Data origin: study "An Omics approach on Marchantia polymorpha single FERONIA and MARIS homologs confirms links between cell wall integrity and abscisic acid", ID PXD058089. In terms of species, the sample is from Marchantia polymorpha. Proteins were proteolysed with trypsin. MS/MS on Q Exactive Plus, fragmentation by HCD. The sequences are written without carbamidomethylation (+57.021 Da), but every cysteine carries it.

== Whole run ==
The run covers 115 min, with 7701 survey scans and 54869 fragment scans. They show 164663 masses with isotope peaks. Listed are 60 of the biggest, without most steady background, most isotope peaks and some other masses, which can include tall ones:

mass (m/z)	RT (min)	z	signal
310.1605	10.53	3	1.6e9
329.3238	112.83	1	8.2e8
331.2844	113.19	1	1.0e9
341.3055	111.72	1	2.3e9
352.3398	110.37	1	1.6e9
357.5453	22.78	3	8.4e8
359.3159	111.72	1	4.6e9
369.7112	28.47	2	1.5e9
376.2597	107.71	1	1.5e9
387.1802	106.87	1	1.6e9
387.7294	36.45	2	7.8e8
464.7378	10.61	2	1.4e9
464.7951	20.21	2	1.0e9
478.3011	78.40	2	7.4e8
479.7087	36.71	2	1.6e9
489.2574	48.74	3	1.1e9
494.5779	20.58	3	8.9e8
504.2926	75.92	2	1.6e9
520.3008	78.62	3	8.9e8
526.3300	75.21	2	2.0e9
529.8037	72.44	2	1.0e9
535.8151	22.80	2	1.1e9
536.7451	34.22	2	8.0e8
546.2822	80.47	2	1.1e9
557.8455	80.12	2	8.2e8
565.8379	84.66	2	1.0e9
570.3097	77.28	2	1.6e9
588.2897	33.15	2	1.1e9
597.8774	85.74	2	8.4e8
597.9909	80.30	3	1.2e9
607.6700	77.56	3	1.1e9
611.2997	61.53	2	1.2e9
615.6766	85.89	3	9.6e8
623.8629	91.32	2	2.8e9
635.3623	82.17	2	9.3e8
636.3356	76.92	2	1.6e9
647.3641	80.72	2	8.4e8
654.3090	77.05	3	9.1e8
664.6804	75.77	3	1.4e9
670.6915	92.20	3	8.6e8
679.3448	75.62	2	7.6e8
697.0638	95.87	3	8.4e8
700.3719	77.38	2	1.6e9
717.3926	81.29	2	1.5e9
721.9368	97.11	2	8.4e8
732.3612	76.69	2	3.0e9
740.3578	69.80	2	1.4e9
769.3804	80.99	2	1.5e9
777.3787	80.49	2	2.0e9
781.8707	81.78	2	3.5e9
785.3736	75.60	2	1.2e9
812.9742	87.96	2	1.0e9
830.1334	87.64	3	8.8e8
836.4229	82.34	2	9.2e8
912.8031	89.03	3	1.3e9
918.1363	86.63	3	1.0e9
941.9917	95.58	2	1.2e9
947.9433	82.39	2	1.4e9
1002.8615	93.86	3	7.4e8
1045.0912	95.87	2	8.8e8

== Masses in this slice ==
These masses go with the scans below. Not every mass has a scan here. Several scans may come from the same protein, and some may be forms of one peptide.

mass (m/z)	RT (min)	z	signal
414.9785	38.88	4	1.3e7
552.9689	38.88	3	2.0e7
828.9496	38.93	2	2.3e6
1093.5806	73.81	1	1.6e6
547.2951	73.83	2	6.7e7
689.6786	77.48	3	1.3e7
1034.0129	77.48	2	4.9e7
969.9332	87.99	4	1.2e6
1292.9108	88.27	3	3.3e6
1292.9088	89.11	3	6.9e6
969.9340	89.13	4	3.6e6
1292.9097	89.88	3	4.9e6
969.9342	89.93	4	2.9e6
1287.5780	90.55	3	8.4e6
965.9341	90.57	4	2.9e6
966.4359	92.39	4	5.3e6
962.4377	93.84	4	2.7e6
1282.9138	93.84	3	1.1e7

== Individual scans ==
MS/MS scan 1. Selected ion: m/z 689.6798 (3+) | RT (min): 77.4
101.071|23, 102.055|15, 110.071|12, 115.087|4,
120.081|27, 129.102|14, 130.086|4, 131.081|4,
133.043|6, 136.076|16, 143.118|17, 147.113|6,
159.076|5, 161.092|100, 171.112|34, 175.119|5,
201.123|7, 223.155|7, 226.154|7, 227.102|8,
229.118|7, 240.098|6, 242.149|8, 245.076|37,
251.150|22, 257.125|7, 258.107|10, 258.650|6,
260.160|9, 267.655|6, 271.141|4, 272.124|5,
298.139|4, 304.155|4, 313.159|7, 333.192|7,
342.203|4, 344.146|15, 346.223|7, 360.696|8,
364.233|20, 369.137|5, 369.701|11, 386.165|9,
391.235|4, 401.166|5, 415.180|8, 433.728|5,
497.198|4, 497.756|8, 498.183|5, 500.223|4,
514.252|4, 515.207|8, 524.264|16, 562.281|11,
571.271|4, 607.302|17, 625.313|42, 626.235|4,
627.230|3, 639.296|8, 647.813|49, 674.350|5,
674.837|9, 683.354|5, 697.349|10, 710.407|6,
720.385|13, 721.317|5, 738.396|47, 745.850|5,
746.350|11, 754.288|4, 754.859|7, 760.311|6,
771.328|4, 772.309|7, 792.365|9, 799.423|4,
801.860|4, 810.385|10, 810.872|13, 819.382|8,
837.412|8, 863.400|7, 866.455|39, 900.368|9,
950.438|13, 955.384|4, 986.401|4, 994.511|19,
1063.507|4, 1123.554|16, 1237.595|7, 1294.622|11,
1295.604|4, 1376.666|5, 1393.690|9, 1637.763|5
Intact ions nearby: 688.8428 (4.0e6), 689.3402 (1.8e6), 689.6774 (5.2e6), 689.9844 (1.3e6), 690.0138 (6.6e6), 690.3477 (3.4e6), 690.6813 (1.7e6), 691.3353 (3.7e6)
Identified fragments: 161.092 is y(2) +AA, 260.160 is y(3) +V, 251.150 is b(2) +HL, 364.233 is b(3) +I, 524.264 is b(4) +C, 625.313 is b(5) +T, 313.159 is b(5)++, 738.396 is b(6) +L, 369.701 is b(6)++, 866.455 is b(7) +Q, 433.728 is b(7)++, 994.511 is b(8) +Q, 497.756 is b(8)++, 1123.554 is b(9) +E, 562.281 is b(9)++, 1237.595 is b(10) +N, 1294.622 is b(11) +G, 647.813 is b(11)++, 1393.690 is b(12) +V, 697.349 is b(12)++, 754.859 is b(13)++ +D, 1637.763 is b(14) +E, 819.382 is b(14)++, 242.149 is y(3)-H2O, 346.223 is b(3)-H2O, 607.302 is b(5)-H2O, 304.155 is b(5)-H2O++, 720.385 is b(6)-H2O, 360.696 is b(6)-H2O++, 639.296 is b(11)-NH3++, 1376.666 is b(12)-NH3, 745.850 is b(13)-H2O++, 746.350 is b(13)-NH3++, 810.872 is b(14)-NH3++, 223.155 is a(2), 143.118 is int. VA-CO, 171.112 is int. VA, 201.123 is int. EV-CO, 229.118 is int. EV, 240.098 is int. QE-H2O, 245.076 is int. DE, 257.125 is int. QQ, 258.107 is int. QE, 271.141 is int. NGV, 272.124 is int. GVD, 344.146 is int. VDE, 386.165 is int. QQE, 401.166 is int. GVDE, 415.180 is int. DEVA, 101.071 is immonium Q, 102.055 is immonium E, 110.071 is immonium H, 133.043 is immonium C(cam)
First choice: HLICTLQQENGVDEVAVAA
Match confidence: confident, 99%
Alternative assignments: -

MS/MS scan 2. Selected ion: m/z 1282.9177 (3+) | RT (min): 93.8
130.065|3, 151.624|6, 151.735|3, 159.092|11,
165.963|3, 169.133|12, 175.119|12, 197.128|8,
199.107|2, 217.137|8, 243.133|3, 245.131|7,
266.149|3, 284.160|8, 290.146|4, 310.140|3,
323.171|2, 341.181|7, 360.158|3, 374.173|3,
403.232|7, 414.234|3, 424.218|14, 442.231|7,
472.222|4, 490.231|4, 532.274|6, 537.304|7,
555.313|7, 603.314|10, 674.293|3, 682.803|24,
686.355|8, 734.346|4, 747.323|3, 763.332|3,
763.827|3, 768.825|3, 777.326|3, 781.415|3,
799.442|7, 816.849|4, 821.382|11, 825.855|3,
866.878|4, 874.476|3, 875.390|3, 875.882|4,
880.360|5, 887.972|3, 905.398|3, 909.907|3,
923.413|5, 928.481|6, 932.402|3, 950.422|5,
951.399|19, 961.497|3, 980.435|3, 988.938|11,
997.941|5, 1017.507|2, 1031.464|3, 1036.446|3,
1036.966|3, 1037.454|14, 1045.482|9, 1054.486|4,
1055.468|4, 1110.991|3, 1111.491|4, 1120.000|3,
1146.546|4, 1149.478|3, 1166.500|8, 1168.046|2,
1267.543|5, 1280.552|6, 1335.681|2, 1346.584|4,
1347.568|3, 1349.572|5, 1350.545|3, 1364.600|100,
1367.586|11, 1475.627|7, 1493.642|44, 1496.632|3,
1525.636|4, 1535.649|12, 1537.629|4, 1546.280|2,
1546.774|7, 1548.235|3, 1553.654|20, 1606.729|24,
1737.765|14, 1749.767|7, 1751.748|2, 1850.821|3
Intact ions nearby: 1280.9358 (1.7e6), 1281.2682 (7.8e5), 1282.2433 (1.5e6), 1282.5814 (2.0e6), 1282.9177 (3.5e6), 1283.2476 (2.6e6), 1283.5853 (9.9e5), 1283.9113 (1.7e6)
Identified fragments: 175.119 is y(1) +R, 290.146 is y(2) +D, 403.232 is y(3) +L, 532.274 is y(4) +E, 603.314 is y(5) +A, 734.346 is y(6) +M, 821.382 is y(7) +S, 950.422 is y(8) +E, 1037.454 is y(9) +S, 1166.500 is y(10) +E, 1267.543 is y(11) +T, 1364.600 is y(12) +P, 682.803 is y(12)++, 1493.642 is y(13) +E, 747.323 is y(13)++, 1606.729 is y(14) +I, 1737.765 is y(15) +M, 1146.546 is y(21)++, 245.131 is b(2) +LM, 360.158 is b(3) +D, 880.360 is b(7), 951.399 is b(8) +A, 1280.552 is b(11) +PTM, 1367.586 is b(12) +S, 1553.654 is b(13) +W, 777.326 is b(13)++, 825.855 is b(14)++ +P, 1749.767 is b(15) +V, 875.390 is b(15)++, 997.941 is b(18)++ +SGT, 1054.486 is b(19)++ +L, 1120.000 is b(20)++ +M, 932.402 is y(8)-H2O, 1149.478 is y(10)-NH3, 1346.584 is y(12)-H2O, 1347.568 is y(12)-NH3, 674.293 is y(12)-NH3++, 1475.627 is y(13)-H2O, 1349.572 is b(12)-H2O, 1535.649 is b(13)-H2O, 816.849 is b(14)-H2O++, 909.907 is b(16)-H2O++, 988.938 is b(18)-H2O++, 1045.482 is b(19)-H2O++, 1110.991 is b(20)-H2O++, 217.137 is a(2), 923.413 is a(8), 169.133 is int. PV-CO, 197.128 is int. PV, 199.107 is int. PT, 243.133 is int. IE, 266.149 is int. PVS-H2O, 284.160 is int. PVS, 341.181 is int. PVSG, 374.173 is int. MIE, 442.231 is int. PVSGT, 555.313 is int. PVSGTL, 159.092 is immonium W, 1111.491 is b(20)-H2O++ isotope
First choice: LMDYGYHAPTMSWPVSGTLMIEPTESESMAELDR picked at isotope +2
Match confidence: confident, 99%
Alternative assignments: -

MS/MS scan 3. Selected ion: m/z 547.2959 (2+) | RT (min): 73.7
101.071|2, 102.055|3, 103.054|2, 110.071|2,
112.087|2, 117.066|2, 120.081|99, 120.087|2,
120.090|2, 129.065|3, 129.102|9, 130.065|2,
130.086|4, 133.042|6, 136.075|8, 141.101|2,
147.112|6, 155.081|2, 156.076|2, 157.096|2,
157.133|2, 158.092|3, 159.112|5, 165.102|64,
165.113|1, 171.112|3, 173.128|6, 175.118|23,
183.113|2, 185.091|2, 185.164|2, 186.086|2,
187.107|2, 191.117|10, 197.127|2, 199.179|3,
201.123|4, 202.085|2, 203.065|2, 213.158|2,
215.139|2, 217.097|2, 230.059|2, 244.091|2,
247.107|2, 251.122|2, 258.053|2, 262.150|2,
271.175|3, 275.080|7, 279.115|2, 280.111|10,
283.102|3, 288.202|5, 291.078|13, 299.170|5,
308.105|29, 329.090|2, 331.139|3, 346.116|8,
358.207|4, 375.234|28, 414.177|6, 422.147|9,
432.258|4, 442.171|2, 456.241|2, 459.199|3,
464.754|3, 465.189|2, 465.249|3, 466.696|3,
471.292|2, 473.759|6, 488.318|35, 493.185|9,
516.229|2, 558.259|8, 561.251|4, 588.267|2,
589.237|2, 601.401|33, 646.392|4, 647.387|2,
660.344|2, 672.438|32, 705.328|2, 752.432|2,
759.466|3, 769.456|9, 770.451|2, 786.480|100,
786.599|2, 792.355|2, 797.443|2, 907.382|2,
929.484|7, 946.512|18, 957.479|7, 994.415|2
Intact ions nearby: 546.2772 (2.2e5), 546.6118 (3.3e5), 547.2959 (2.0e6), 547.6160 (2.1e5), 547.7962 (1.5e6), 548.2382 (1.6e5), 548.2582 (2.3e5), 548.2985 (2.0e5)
Identified fragments: 175.118 is y(1) +R, 288.202 is y(2) +I, 375.234 is y(3) +S, 488.318 is y(4) +I, 601.401 is y(5) +L, 672.438 is y(6) +A, 786.480 is y(7) +N, 946.512 is y(8) +C, 473.759 is y(8)++, 308.105 is b(2) +FC, 422.147 is b(3) +N, 493.185 is b(4) +A, 158.092 is y(1)-NH3, 271.175 is y(2)-NH3, 358.207 is y(3)-NH3, 471.292 is y(4)-NH3, 769.456 is y(7)-NH3, 929.484 is y(8)-NH3, 464.754 is y(8)-H2O++, 465.249 is y(8)-NH3++, 589.237 is b(5)-NH3, 280.111 is a(2), 465.189 is a(4), 173.128 is int. IS-CO, 183.113 is int. IS-H2O, 186.086 is int. NA, 201.123 is int. IS, 275.080 is int. CN, 299.170 is int. NAL, 346.116 is int. CNA, 459.199 is int. CNAL, 112.087 is immonium R-NH3, 120.081 is immonium F, 133.042 is immonium C(cam)
First choice: FCNALISIR
Match confidence: confident, 99%
Alternative assignments: -

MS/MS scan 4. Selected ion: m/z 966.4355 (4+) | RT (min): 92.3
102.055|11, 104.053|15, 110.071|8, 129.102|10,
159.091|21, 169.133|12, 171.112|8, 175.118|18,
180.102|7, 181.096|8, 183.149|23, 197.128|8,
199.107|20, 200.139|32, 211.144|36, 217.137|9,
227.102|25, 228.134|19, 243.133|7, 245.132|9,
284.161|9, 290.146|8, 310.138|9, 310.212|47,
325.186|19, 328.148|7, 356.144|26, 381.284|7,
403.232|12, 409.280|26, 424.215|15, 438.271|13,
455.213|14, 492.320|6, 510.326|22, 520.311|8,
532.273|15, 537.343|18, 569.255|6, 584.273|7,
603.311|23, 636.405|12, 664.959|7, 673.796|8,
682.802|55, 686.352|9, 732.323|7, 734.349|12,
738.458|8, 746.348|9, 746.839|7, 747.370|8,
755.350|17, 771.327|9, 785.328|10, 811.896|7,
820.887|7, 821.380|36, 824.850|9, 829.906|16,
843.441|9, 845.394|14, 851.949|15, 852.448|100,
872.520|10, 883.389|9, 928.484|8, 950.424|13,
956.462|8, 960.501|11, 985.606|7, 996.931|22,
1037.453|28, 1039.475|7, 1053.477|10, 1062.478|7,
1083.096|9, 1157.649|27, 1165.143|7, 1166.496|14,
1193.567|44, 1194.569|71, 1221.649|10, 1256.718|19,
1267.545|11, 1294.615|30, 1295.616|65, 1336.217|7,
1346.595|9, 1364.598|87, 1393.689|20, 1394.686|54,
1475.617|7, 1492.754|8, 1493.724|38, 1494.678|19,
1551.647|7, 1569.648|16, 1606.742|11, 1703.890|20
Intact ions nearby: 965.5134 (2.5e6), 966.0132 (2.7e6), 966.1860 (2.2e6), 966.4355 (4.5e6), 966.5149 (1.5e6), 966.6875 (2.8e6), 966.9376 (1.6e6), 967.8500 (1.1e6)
Identified fragments: 175.118 is y(1) +R, 290.146 is y(2) +D, 403.232 is y(3) +L, 532.273 is y(4) +E, 603.311 is y(5) +A, 734.349 is y(6) +M, 821.380 is y(7) +S, 950.424 is y(8) +E, 1037.453 is y(9) +S, 1166.496 is y(10) +E, 1267.545 is y(11) +T, 1364.598 is y(12) +P, 682.802 is y(12)++, 245.132 is b(2) +LM, 1569.648 is b(13), 785.328 is b(13)++, 883.389 is b(15)++ +PV, 1062.478 is b(19)++, 1346.595 is y(12)-H2O, 673.796 is y(12)-H2O++, 1475.617 is y(13)-H2O, 1039.475 is y(19)-H2O++, 1551.647 is b(13)-H2O, 824.850 is b(14)-H2O++, 996.931 is b(18)-H2O++, 1053.477 is b(19)-H2O++, 217.137 is a(2), 284.161 is int. PVS, 310.138 is int. EPT-H2O, 328.148 is int. EPT, 102.055 is immonium E, 104.053 is immonium M, 110.071 is immonium H, 159.091 is immonium W
First choice: LMDYGYHAPTM(+15.99)SWPVSGTLMIEPTESESMAELDR picked at isotope +2
Match confidence: likely, 70%
Alternative assignments: LMDYGYHAPTMSW(+15.99)PVSGTLMIEPTESESMAELDR picked at isotope +2 [unlikely, 15%]; LMDYGYH(+15.99)APTMSWPVSGTLMIEPTESESMAELDR picked at isotope +2 [unlikely, 5%]
Too few site-determining ions to place the modification firmly.

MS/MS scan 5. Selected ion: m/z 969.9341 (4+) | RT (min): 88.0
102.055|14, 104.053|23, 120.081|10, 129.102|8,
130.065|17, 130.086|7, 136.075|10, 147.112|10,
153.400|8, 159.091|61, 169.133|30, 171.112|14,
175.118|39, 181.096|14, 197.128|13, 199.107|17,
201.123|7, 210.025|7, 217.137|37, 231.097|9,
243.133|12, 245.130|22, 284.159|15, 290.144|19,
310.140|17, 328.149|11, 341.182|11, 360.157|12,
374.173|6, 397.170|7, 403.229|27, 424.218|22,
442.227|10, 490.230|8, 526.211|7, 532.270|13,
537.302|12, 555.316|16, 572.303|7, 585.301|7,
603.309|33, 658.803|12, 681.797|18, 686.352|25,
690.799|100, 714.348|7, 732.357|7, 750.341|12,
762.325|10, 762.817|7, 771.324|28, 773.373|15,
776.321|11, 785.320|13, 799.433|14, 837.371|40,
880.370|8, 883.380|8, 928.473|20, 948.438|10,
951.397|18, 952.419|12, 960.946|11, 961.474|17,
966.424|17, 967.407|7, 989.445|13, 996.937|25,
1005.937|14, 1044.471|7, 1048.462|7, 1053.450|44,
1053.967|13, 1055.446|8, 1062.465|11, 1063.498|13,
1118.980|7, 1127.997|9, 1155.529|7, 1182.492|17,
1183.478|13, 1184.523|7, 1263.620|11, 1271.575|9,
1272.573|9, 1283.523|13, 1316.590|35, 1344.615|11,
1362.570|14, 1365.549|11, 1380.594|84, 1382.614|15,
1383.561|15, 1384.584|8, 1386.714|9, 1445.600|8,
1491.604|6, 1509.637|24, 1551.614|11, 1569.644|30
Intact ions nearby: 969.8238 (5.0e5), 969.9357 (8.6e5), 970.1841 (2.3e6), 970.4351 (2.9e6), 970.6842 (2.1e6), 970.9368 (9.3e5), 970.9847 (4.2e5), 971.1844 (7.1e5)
Identified fragments: 175.118 is y(1) +R, 290.144 is y(2) +D, 403.229 is y(3) +L, 532.270 is y(4) +E, 603.309 is y(5) +A, 750.341 is y(6) +M(+15.99), 837.371 is y(7) +S, 966.424 is y(8) +E, 1053.450 is y(9) +S, 1182.492 is y(10) +E, 1283.523 is y(11) +T, 1380.594 is y(12) +P, 690.799 is y(12)++, 1509.637 is y(13) +E, 245.130 is b(2) +LM, 360.157 is b(3) +D, 880.370 is b(7), 951.397 is b(8) +A, 1048.462 is b(9) +P, 1383.561 is b(12) +TM(+15.99)S, 1569.644 is b(13) +W, 785.320 is b(13)++, 883.380 is b(15)++ +PV, 1005.937 is b(18)++ +SGT, 1062.465 is b(19)++ +L, 1127.997 is b(20)++ +M, 1184.523 is b(21)++ +I, 585.301 is y(5)-H2O, 773.373 is y(7)-CH4SO, 989.445 is y(9)-CH4SO, 1316.590 is y(12)-CH4SO, 1362.570 is y(12)-H2O, 658.803 is y(12)-CH4SO++, 681.797 is y(12)-H2O++, 1491.604 is y(13)-H2O, 1365.549 is b(12)-H2O, 1551.614 is b(13)-H2O, 776.321 is b(13)-H2O++, 996.937 is b(18)-H2O++, 1118.980 is b(20)-H2O++, 217.137 is a(2), 169.133 is int. PV-CO, 171.112 is int. PT-CO, 181.096 is int. PT-H2O, 197.128 is int. PV, 199.107 is int. PT, 231.097 is int. TE, 243.133 is int. IE, 284.159 is int. PVS, 310.140 is int. EPT-H2O, 328.149 is int. EPT, 341.182 is int. PVSG, 374.173 is int. MIE, 442.227 is int. PVSGT, 555.316 is int. PVSGTL, 102.055 is immonium E, 104.053 is immonium M, 136.075 is immonium Y, 159.091 is immonium W
First choice: LMDYGYHAPTM(+15.99)SWPVSGTLMIEPTESESM(+15.99)AELDR
Match confidence: confident, 99%
Alternative assignments: -

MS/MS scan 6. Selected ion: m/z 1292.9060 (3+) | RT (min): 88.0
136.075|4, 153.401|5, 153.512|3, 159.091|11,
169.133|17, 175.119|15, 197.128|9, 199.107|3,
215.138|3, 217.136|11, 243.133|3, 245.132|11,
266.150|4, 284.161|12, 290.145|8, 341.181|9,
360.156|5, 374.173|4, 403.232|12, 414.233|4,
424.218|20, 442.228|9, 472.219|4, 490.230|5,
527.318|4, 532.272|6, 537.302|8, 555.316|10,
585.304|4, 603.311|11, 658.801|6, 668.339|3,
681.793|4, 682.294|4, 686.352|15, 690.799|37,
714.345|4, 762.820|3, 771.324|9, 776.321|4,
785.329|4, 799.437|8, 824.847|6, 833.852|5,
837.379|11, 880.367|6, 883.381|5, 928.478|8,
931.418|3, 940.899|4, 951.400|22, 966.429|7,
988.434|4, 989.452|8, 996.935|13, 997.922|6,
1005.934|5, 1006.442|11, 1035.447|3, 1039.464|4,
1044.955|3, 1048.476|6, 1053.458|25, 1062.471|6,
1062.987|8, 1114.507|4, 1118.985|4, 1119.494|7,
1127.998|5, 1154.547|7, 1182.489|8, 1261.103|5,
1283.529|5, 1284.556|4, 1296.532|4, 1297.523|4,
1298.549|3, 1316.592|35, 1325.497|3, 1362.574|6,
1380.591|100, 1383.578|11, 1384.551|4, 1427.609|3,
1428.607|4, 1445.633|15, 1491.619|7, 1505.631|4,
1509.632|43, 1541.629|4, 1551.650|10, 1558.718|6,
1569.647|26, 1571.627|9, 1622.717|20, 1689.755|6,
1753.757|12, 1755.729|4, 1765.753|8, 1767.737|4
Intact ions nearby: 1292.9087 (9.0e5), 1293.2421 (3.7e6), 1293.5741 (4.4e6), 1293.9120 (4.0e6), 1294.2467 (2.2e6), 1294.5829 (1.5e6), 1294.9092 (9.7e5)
The same neutral mass as scan 5, in a different charge state and at about the same time. Shared peaks include that scan's y(7), y(8), y(9), y(10), y(11), y(12), y(12)++ and y(13).
Identified fragments: 175.119 is y(1) +R, 290.145 is y(2) +D, 403.232 is y(3) +L, 532.272 is y(4) +E, 603.311 is y(5) +A, 837.379 is y(7) +SM(+15.99), 966.429 is y(8) +E, 1053.458 is y(9) +S, 1182.489 is y(10) +E, 1283.529 is y(11) +T, 1380.591 is y(12) +P, 690.799 is y(12)++, 1509.632 is y(13) +E, 1622.717 is y(14) +I, 1753.757 is y(15) +M, 1154.547 is y(21)++, 245.132 is b(2) +LM, 360.156 is b(3) +D, 880.367 is b(7), 951.400 is b(8) +A, 1296.532 is b(11) +PTM(+15.99), 1383.578 is b(12) +S, 1569.647 is b(13) +W, 785.329 is b(13)++, 833.852 is b(14)++ +P, 1765.753 is b(15) +V, 883.381 is b(15)++, 1005.934 is b(18)++ +SGT, 1062.471 is b(19)++ +L, 1127.998 is b(20)++ +M, 585.304 is y(5)-H2O, 989.452 is y(9)-CH4SO, 1035.447 is y(9)-H2O, 1316.592 is y(12)-CH4SO, 1362.574 is y(12)-H2O, 658.801 is y(12)-CH4SO++, 681.793 is y(12)-H2O++, 682.294 is y(12)-NH3++, 1445.633 is y(13)-CH4SO, 1491.619 is y(13)-H2O, 1689.755 is y(15)-CH4SO, 1558.718 is y(28)-H2O++, 1551.650 is b(13)-H2O, 776.321 is b(13)-H2O++, 824.847 is b(14)-H2O++, 996.935 is b(18)-H2O++, 1118.985 is b(20)-H2O++, 217.136 is a(2), 169.133 is int. PV-CO, 197.128 is int. PV, 199.107 is int. PT, 215.138 is int. TL, 243.133 is int. IE, 266.150 is int. PVS-H2O, 284.161 is int. PVS, 341.181 is int. PVSG, 374.173 is int. MIE, 442.228 is int. PVSGT, 555.316 is int. PVSGTL, 136.075 is immonium Y, 159.091 is immonium W, 1006.442 is b(18)++ isotope, 1119.494 is b(20)-H2O++ isotope
First choice: LMDYGYHAPTM(+15.99)SWPVSGTLMIEPTESESM(+15.99)AELDR
Match confidence: confident, 99%
Alternative assignments: -

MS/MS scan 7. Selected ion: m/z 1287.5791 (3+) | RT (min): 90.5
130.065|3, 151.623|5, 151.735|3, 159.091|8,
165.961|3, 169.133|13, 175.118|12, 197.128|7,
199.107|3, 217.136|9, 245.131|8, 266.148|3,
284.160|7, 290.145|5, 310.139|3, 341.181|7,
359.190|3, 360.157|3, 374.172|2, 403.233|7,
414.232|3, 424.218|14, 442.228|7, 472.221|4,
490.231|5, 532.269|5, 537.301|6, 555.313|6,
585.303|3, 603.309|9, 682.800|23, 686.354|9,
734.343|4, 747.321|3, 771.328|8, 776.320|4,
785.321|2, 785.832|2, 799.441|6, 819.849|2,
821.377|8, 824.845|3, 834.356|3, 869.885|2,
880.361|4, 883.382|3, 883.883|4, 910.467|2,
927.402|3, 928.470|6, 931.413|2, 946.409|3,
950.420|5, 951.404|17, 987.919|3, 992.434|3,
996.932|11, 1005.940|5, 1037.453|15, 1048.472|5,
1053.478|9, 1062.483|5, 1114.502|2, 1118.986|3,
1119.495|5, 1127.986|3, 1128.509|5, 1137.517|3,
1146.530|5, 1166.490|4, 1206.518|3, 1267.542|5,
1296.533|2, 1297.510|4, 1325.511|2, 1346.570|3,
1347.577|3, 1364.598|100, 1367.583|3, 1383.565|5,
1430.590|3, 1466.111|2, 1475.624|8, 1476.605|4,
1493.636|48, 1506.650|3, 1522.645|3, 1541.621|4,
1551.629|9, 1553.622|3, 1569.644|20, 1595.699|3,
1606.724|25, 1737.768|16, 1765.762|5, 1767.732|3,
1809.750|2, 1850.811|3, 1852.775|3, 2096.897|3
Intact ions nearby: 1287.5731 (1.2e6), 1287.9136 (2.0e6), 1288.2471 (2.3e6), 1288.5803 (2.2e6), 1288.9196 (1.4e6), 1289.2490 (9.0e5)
Compared with scan 6, the neutral mass is about 15.98 Da lighter. The peaks in common include that scan's b(18)++, b(19)++, b(20)++, y(1), y(2), y(3), y(4) and y(5). Moved by the same mass, divided by the ion's charge: that scan's y(10) to 1166.490, y(11) to 1267.542, y(12) to 1364.598, y(12)++ to 682.800, y(13) to 1493.636.
Identified fragments: 175.118 is y(1) +R, 290.145 is y(2) +D, 403.233 is y(3) +L, 532.269 is y(4) +E, 603.309 is y(5) +A, 734.343 is y(6) +M, 821.377 is y(7) +S, 950.420 is y(8) +E, 1037.453 is y(9) +S, 1166.490 is y(10) +E, 1267.542 is y(11) +T, 1364.598 is y(12) +P, 682.800 is y(12)++, 1493.636 is y(13) +E, 747.321 is y(13)++, 1606.724 is y(14) +I, 1737.768 is y(15) +M, 1146.530 is y(21)++, 245.131 is b(2) +LM, 360.157 is b(3) +D, 880.361 is b(7), 951.404 is b(8) +A, 1296.533 is b(11) +PTM(+15.99), 1383.565 is b(12) +S, 1569.644 is b(13) +W, 785.321 is b(13)++, 1765.762 is b(15) +PV, 883.382 is b(15)++, 1852.775 is b(16) +S, 1005.940 is b(18)++ +GT, 1062.483 is b(19)++ +L, 1127.986 is b(20)++ +M, 585.303 is y(5)-H2O, 1346.570 is y(12)-H2O, 1347.577 is y(12)-NH3, 1475.624 is y(13)-H2O, 1476.605 is y(13)-NH3, 1137.517 is y(21)-H2O++, 1551.629 is b(13)-H2O, 776.320 is b(13)-H2O++, 824.845 is b(14)-H2O++, 946.409 is b(17)-H2O++, 996.932 is b(18)-H2O++, 1053.478 is b(19)-H2O++, 1118.986 is b(20)-H2O++, 217.136 is a(2), 169.133 is int. PV-CO, 197.128 is int. PV, 199.107 is int. PT, 266.148 is int. PVS-H2O, 284.160 is int. PVS, 341.181 is int. PVSG, 359.190 is int. SGTL, 374.172 is int. MIE, 442.228 is int. PVSGT, 555.313 is int. PVSGTL, 159.091 is immonium W, 883.883 is b(15)++ isotope, 1119.495 is b(20)-H2O++ isotope
First choice: LMDYGYHAPTM(+15.99)SWPVSGTLMIEPTESESMAELDR
Match confidence: confident, 99%
Alternative assignments: -

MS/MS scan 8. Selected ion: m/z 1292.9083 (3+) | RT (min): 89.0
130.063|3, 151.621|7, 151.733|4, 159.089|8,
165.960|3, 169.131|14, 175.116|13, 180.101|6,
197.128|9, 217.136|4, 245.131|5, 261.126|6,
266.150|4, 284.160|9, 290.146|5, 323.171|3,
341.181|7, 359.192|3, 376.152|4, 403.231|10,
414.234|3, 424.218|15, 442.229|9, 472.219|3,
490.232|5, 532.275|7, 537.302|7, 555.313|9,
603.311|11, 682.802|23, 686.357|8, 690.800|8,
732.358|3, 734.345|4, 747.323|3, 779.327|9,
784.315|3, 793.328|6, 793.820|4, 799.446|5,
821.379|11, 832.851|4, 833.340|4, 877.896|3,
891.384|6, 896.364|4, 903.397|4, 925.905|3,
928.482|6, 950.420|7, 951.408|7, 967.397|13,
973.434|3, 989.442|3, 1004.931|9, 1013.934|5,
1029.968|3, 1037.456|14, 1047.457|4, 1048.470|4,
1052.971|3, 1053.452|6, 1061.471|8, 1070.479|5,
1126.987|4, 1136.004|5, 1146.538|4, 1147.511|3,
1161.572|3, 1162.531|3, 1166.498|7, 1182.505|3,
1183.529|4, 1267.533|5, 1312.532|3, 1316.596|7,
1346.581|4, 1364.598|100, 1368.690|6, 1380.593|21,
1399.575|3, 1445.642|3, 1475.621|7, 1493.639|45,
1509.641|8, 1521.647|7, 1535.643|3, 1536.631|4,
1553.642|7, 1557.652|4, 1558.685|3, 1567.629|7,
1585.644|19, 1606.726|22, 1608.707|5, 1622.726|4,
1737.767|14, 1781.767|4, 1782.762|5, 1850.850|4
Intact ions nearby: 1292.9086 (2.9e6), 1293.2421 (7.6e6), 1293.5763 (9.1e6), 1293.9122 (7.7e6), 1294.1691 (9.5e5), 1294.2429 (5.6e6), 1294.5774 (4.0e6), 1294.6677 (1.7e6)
Same neutral mass as scan 5, at another charge. A modification may sit on another residue here, which would move the fragments between the two sites. Shared peaks include scan 5's y(1), y(2), y(3), y(4) and y(5).
Identified fragments: 175.116 is y(1) +R, 290.146 is y(2) +D, 403.231 is y(3) +L, 532.275 is y(4) +E, 603.311 is y(5) +A, 734.345 is y(6) +M, 821.379 is y(7) +S, 950.420 is y(8) +E, 1037.456 is y(9) +S, 1166.498 is y(10) +E, 1267.533 is y(11) +T, 1364.598 is y(12) +P, 682.802 is y(12)++, 1493.639 is y(13) +E, 747.323 is y(13)++, 1606.726 is y(14) +I, 1737.767 is y(15) +M, 1850.850 is y(16) +L, 1048.470 is y(19)++ +SGT, 1146.538 is y(21)++ +PV, 261.126 is b(2) +LM(+15.99), 376.152 is b(3) +D, 896.364 is b(7), 967.397 is b(8) +A, 1312.532 is b(11) +PTM(+15.99), 1399.575 is b(12) +S, 1585.644 is b(13) +W, 793.328 is b(13)++, 1781.767 is b(15) +PV, 891.384 is b(15)++, 1013.934 is b(18)++ +SGT, 1070.479 is b(19)++ +L, 1136.004 is b(20)++ +M, 1346.581 is y(12)-H2O, 1475.621 is y(13)-H2O, 197.128 is b(2)-CH4SO, 903.397 is b(8)-CH4SO, 1521.647 is b(13)-CH4SO, 1567.629 is b(13)-H2O, 784.315 is b(13)-H2O++, 832.851 is b(14)-H2O++, 925.905 is b(16)-H2O++, 1004.931 is b(18)-H2O++, 1061.471 is b(19)-H2O++, 1126.987 is b(20)-H2O++, 1183.529 is b(21)-H2O++, 1557.652 is a(13), 217.136 is int. LM-CO, 245.131 is int. LM, 266.150 is int. PVS-H2O, 284.160 is int. PVS, 341.181 is int. PVSG, 359.192 is int. SGTL, 442.229 is int. PVSGT, 555.313 is int. PVSGTL, 1782.762 is b(15) isotope
First choice: LM(+15.99)DYGYHAPTM(+15.99)SWPVSGTLMIEPTESESMAELDR
Match confidence: confident, 99%
Alternative assignments: -

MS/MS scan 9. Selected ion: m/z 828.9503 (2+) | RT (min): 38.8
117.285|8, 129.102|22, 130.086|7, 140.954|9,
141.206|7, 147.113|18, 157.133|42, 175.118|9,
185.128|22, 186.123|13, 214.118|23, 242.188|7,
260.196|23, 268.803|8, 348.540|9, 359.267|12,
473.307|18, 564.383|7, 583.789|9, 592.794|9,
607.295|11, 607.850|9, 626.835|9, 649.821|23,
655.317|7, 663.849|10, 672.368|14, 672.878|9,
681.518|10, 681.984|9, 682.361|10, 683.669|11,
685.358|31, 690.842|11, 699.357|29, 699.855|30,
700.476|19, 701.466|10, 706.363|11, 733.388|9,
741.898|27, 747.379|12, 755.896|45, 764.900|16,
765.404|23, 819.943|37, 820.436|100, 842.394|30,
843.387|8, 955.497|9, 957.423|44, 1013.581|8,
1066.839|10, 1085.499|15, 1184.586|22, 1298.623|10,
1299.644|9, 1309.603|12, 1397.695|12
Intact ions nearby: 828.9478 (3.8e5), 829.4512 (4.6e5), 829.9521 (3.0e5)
Identified fragments: 147.113 is y(1) +K, 260.196 is y(2) +L, 359.267 is y(3) +V, 473.307 is y(4) +N, 700.476 is y(6) +KV, 607.850 is y(11)++, 672.368 is y(12)++ +E, 185.128 is b(2) +AI, 842.394 is b(8), 957.423 is b(9) +D, 1184.586 is b(11) +KV, 592.794 is b(11)++, 1298.623 is b(12) +N, 649.821 is b(12)++, 1397.695 is b(13) +V, 699.357 is b(13)++, 755.896 is b(14)++ +L, 129.102 is y(1)-H2O, 130.086 is y(1)-NH3, 242.188 is y(2)-H2O, 663.849 is y(12)-NH3++, 583.789 is b(11)-H2O++, 690.842 is b(13)-NH3++, 747.379 is b(14)-NH3++, 157.133 is a(2), 819.943 is p-H2O++, 820.436 is p-NH3++, 186.123 is int. VN-CO, 214.118 is int. VN, 699.855 is b(13)++ isotope
First choice: AIEEGRADDKVNVLK
Match confidence: confident, 99%
Alternative assignments: -

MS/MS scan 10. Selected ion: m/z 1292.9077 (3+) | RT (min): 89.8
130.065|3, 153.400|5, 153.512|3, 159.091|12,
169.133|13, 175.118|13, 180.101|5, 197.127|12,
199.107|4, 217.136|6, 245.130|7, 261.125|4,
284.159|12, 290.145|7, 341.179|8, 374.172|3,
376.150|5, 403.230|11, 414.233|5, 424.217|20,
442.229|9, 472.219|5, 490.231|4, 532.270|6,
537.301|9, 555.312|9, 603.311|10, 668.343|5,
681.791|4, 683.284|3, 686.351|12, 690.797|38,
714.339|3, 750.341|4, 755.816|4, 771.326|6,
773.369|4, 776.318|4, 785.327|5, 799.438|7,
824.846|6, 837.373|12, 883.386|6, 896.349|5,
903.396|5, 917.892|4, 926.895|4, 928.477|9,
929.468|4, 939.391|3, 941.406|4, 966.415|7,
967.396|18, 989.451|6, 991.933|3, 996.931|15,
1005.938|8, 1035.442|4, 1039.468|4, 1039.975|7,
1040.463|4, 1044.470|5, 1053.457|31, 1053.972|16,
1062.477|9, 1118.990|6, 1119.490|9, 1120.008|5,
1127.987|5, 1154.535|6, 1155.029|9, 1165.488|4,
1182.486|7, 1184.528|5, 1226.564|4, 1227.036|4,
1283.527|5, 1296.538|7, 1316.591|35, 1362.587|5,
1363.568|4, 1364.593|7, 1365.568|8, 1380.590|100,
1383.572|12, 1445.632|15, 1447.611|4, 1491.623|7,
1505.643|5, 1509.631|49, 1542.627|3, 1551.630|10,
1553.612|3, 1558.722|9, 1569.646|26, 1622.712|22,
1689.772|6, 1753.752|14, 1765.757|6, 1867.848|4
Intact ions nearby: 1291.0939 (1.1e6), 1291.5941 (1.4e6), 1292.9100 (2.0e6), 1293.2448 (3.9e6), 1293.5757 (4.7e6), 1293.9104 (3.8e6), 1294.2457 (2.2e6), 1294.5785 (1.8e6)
Same precursor as scan 8. A modification may sit on another residue here, which would move the fragments between the two sites. Recurring here: scan 8's b(3), b(7), b(8), y(1), y(2), y(3), y(4) and y(5).
Identified fragments: 175.118 is y(1) +R, 290.145 is y(2) +D, 403.230 is y(3) +L, 532.270 is y(4) +E, 603.311 is y(5) +A, 750.341 is y(6) +M(+15.99), 837.373 is y(7) +S, 966.415 is y(8) +E, 1053.457 is y(9) +S, 1182.486 is y(10) +E, 1283.527 is y(11) +T, 1380.590 is y(12) +P, 690.797 is y(12)++, 1509.631 is y(13) +E, 1622.712 is y(14) +I, 1753.752 is y(15) +M, 1154.535 is y(21)++, 261.125 is b(2) +LM(+15.99), 376.150 is b(3) +D, 896.349 is b(7), 967.396 is b(8) +A, 1165.488 is b(10) +PT, 1296.538 is b(11) +M, 1383.572 is b(12) +S, 1569.646 is b(13) +W, 785.327 is b(13)++, 1765.757 is b(15) +PV, 883.386 is b(15)++, 926.895 is b(16)++ +S, 1005.938 is b(18)++ +GT, 1062.477 is b(19)++ +L, 1127.987 is b(20)++ +M, 1184.528 is b(21)++ +I, 773.369 is y(7)-CH4SO, 989.451 is y(9)-CH4SO, 1035.442 is y(9)-H2O, 1316.591 is y(12)-CH4SO, 1362.587 is y(12)-H2O, 1363.568 is y(12)-NH3, 681.791 is y(12)-H2O++, 1445.632 is y(13)-CH4SO, 1491.623 is y(13)-H2O, 1558.722 is y(14)-CH4SO, 197.127 is b(2)-CH4SO, 903.396 is b(8)-CH4SO, 1365.568 is b(12)-H2O, 683.284 is b(12)-H2O++, 1505.643 is b(13)-CH4SO, 1551.630 is b(13)-H2O, 776.318 is b(13)-H2O++, 824.846 is b(14)-H2O++, 917.892 is b(16)-H2O++, 996.931 is b(18)-H2O++, 1118.990 is b(20)-H2O++, 199.107 is int. PT, 217.136 is int. LM-CO, 245.130 is int. LM, 284.159 is int. PVS, 341.179 is int. PVSG, 374.172 is int. MIE, 442.229 is int. PVSGT, 555.312 is int. PVSGTL, 159.091 is immonium W, 1119.490 is b(20)-H2O++ isotope, 1155.029 is y(21)++ isotope
First choice: LM(+15.99)DYGYHAPTMSWPVSGTLMIEPTESESM(+15.99)AELDR
Match confidence: confident, 99%
Alternative assignments: -

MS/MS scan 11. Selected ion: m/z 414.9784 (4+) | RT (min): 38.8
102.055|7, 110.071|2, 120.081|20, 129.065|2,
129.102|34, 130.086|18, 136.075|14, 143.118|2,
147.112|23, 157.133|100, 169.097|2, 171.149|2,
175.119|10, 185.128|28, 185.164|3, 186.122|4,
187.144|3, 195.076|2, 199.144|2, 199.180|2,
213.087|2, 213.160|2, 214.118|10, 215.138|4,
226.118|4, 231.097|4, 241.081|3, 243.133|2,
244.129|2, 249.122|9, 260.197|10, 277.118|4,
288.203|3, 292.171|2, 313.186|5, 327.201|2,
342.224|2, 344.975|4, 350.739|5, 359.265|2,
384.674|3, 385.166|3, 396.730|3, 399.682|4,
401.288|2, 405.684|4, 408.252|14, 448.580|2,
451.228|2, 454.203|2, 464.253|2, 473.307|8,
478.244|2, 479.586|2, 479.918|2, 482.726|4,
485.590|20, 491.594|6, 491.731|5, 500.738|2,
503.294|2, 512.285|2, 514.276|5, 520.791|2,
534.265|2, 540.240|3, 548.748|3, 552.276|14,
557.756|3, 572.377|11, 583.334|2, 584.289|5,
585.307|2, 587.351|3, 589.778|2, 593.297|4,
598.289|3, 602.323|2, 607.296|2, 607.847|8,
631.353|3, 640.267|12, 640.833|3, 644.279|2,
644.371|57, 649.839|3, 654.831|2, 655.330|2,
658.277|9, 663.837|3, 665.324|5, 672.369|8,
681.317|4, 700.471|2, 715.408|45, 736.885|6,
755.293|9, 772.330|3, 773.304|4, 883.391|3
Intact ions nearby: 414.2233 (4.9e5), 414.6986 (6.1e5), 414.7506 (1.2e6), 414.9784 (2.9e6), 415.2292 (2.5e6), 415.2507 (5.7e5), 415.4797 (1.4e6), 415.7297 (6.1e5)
Same neutral mass as scan 9, in a different charge state and at about the same time. Shared peaks include that scan's b(2), y(1), y(2), y(3), y(4), y(6), y(11)++ and y(12)++.
Identified fragments: 147.112 is y(1) +K, 260.197 is y(2) +L, 359.265 is y(3) +V, 473.307 is y(4) +N, 572.377 is y(5) +V, 700.471 is y(6) +K, 350.739 is y(6)++, 408.252 is y(7)++ +D, 607.847 is y(11)++, 672.369 is y(12)++ +E, 448.580 is y(12)+++, 736.885 is y(13)++ +E, 491.594 is y(13)+++, 185.128 is b(2) +AI, 129.102 is y(1)-H2O, 130.086 is y(1)-NH3, 342.224 is y(6)-NH3++, 584.289 is b(11)-NH3++, 157.133 is a(2), 313.186 is int. VNV, 327.201 is int. NVL, 102.055 is immonium E
First choice: AIEEGRADDKVNVLK
Match confidence: confident, 99%
Alternative assignments: -
Probably mixed in: IAGGEIIR (2+), giving 175.119 is y(1), 288.203 is y(2), 401.288 is y(3), 587.351 is y(5), 644.371 is y(6), 715.408 is y(7)

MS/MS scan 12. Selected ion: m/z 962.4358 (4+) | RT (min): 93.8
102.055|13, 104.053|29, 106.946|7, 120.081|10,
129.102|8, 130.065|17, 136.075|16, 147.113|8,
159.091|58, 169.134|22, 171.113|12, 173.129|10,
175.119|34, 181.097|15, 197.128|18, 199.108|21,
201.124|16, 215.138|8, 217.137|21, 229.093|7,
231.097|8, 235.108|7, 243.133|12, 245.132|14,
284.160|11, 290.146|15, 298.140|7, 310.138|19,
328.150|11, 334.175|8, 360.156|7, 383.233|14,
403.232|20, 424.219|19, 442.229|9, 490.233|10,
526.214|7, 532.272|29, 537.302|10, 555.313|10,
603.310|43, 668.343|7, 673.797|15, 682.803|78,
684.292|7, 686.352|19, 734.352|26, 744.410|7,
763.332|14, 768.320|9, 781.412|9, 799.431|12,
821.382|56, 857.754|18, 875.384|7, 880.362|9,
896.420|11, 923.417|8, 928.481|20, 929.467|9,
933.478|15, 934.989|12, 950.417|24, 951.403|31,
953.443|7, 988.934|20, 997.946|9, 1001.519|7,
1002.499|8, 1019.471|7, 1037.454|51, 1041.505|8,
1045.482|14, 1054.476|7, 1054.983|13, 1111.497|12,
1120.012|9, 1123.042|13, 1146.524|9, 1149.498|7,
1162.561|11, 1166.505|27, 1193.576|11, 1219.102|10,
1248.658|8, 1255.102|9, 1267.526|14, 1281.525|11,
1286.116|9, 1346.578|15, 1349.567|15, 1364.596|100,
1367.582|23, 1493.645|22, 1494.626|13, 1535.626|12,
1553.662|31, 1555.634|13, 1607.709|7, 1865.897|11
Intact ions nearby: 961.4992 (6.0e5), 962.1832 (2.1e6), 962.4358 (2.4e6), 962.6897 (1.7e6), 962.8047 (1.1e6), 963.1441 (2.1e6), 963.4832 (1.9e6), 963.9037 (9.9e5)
Identified fragments: 175.119 is y(1) +R, 290.146 is y(2) +D, 403.232 is y(3) +L, 532.272 is y(4) +E, 603.310 is y(5) +A, 734.352 is y(6) +M, 821.382 is y(7) +S, 950.417 is y(8) +E, 1037.454 is y(9) +S, 1166.505 is y(10) +E, 1267.526 is y(11) +T, 1364.596 is y(12) +P, 682.803 is y(12)++, 1493.645 is y(13) +E, 1146.524 is y(21)++, 245.132 is b(2) +LM, 360.156 is b(3) +D, 880.362 is b(7), 951.403 is b(8) +A, 1149.498 is b(10) +PT, 1367.582 is b(12) +MS, 684.292 is b(12)++, 1553.662 is b(13) +W, 875.384 is b(15)++ +PV, 997.946 is b(18)++ +SGT, 1054.476 is b(19)++ +L, 1120.012 is b(20)++ +M, 1346.578 is y(12)-H2O, 673.797 is y(12)-H2O++, 1349.567 is b(12)-H2O, 1535.626 is b(13)-H2O, 768.320 is b(13)-H2O++, 988.934 is b(18)-H2O++, 1045.482 is b(19)-H2O++, 217.137 is a(2), 169.134 is int. PV-CO, 171.113 is int. PT-CO, 181.097 is int. PT-H2O, 197.128 is int. PV, 199.108 is int. PT, 215.138 is int. TL, 231.097 is int. TE, 243.133 is int. IE, 284.160 is int. PVS, 310.138 is int. EPT-H2O, 328.150 is int. EPT, 442.229 is int. PVSGT, 555.313 is int. PVSGTL, 102.055 is immonium E, 104.053 is immonium M, 136.075 is immonium Y, 159.091 is immonium W, 1054.983 is b(19)++ isotope
First choice: LMDYGYHAPTMSWPVSGTLMIEPTESESMAELDR picked at isotope +2
Match confidence: confident, 99%
Alternative assignments: -

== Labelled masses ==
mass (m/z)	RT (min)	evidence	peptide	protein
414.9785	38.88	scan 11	AIEEGRADDKVNVLK	Glycine cleavage system P protein (A0A176W5Y8)
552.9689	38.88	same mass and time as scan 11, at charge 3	AIEEGRADDKVNVLK	Glycine cleavage system P protein (A0A176W5Y8)
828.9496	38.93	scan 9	AIEEGRADDKVNVLK	Glycine cleavage system P protein (A0A176W5Y8)
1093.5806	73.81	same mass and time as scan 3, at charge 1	FCNALISIR	Glycine cleavage system P protein (A0A176W5Y8)
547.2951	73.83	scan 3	FCNALISIR	Glycine cleavage system P protein (A0A176W5Y8)
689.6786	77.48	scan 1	HLICTLQQENGVDEVAVAA	Glycine cleavage system P protein (A0A176W5Y8)
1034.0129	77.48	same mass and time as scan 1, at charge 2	HLICTLQQENGVDEVAVAA	Glycine cleavage system P protein (A0A176W5Y8)
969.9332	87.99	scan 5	LMDYGYHAPTM(+15.99)SWPVSGTLMIEPTESESM(+15.99)AELDR	Glycine cleavage system P protein (A0A176W5Y8)
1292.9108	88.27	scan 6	LMDYGYHAPTM(+15.99)SWPVSGTLMIEPTESESM(+15.99)AELDR	Glycine cleavage system P protein (A0A176W5Y8)
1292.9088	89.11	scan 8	LM(+15.99)DYGYHAPTM(+15.99)SWPVSGTLMIEPTESESMAELDR	Glycine cleavage system P protein (A0A176W5Y8)
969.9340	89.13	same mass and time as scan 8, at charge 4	LM(+15.99)DYGYHAPTM(+15.99)SWPVSGTLMIEPTESESMAELDR	Glycine cleavage system P protein (A0A176W5Y8)
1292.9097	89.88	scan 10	LM(+15.99)DYGYHAPTMSWPVSGTLMIEPTESESM(+15.99)AELDR	Glycine cleavage system P protein (A0A176W5Y8)
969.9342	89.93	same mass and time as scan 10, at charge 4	LM(+15.99)DYGYHAPTMSWPVSGTLMIEPTESESM(+15.99)AELDR	Glycine cleavage system P protein (A0A176W5Y8)
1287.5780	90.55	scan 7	LMDYGYHAPTM(+15.99)SWPVSGTLMIEPTESESMAELDR	Glycine cleavage system P protein (A0A176W5Y8)
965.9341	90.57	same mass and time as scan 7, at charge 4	LMDYGYHAPTM(+15.99)SWPVSGTLMIEPTESESMAELDR	Glycine cleavage system P protein (A0A176W5Y8)
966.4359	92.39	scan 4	LMDYGYHAPTM(+15.99)SWPVSGTLMIEPTESESMAELDR picked at isotope +2 (site uncertain)	Glycine cleavage system P protein (A0A176W5Y8)
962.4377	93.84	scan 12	LMDYGYHAPTMSWPVSGTLMIEPTESESMAELDR picked at isotope +2	Glycine cleavage system P protein (A0A176W5Y8)
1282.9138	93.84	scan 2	LMDYGYHAPTMSWPVSGTLMIEPTESESMAELDR picked at isotope +2	Glycine cleavage system P protein (A0A176W5Y8)

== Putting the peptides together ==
- Scans 1, 2, 3, 4, 5, 6, 7, 8, 9, 10, 11 and 12: 4 peptides of Glycine cleavage system P protein (AXG93_1062s1130, A0A176W5Y8). These scans cover residues 914-956, 961-975 and 1025-1043 of its 1043 residues.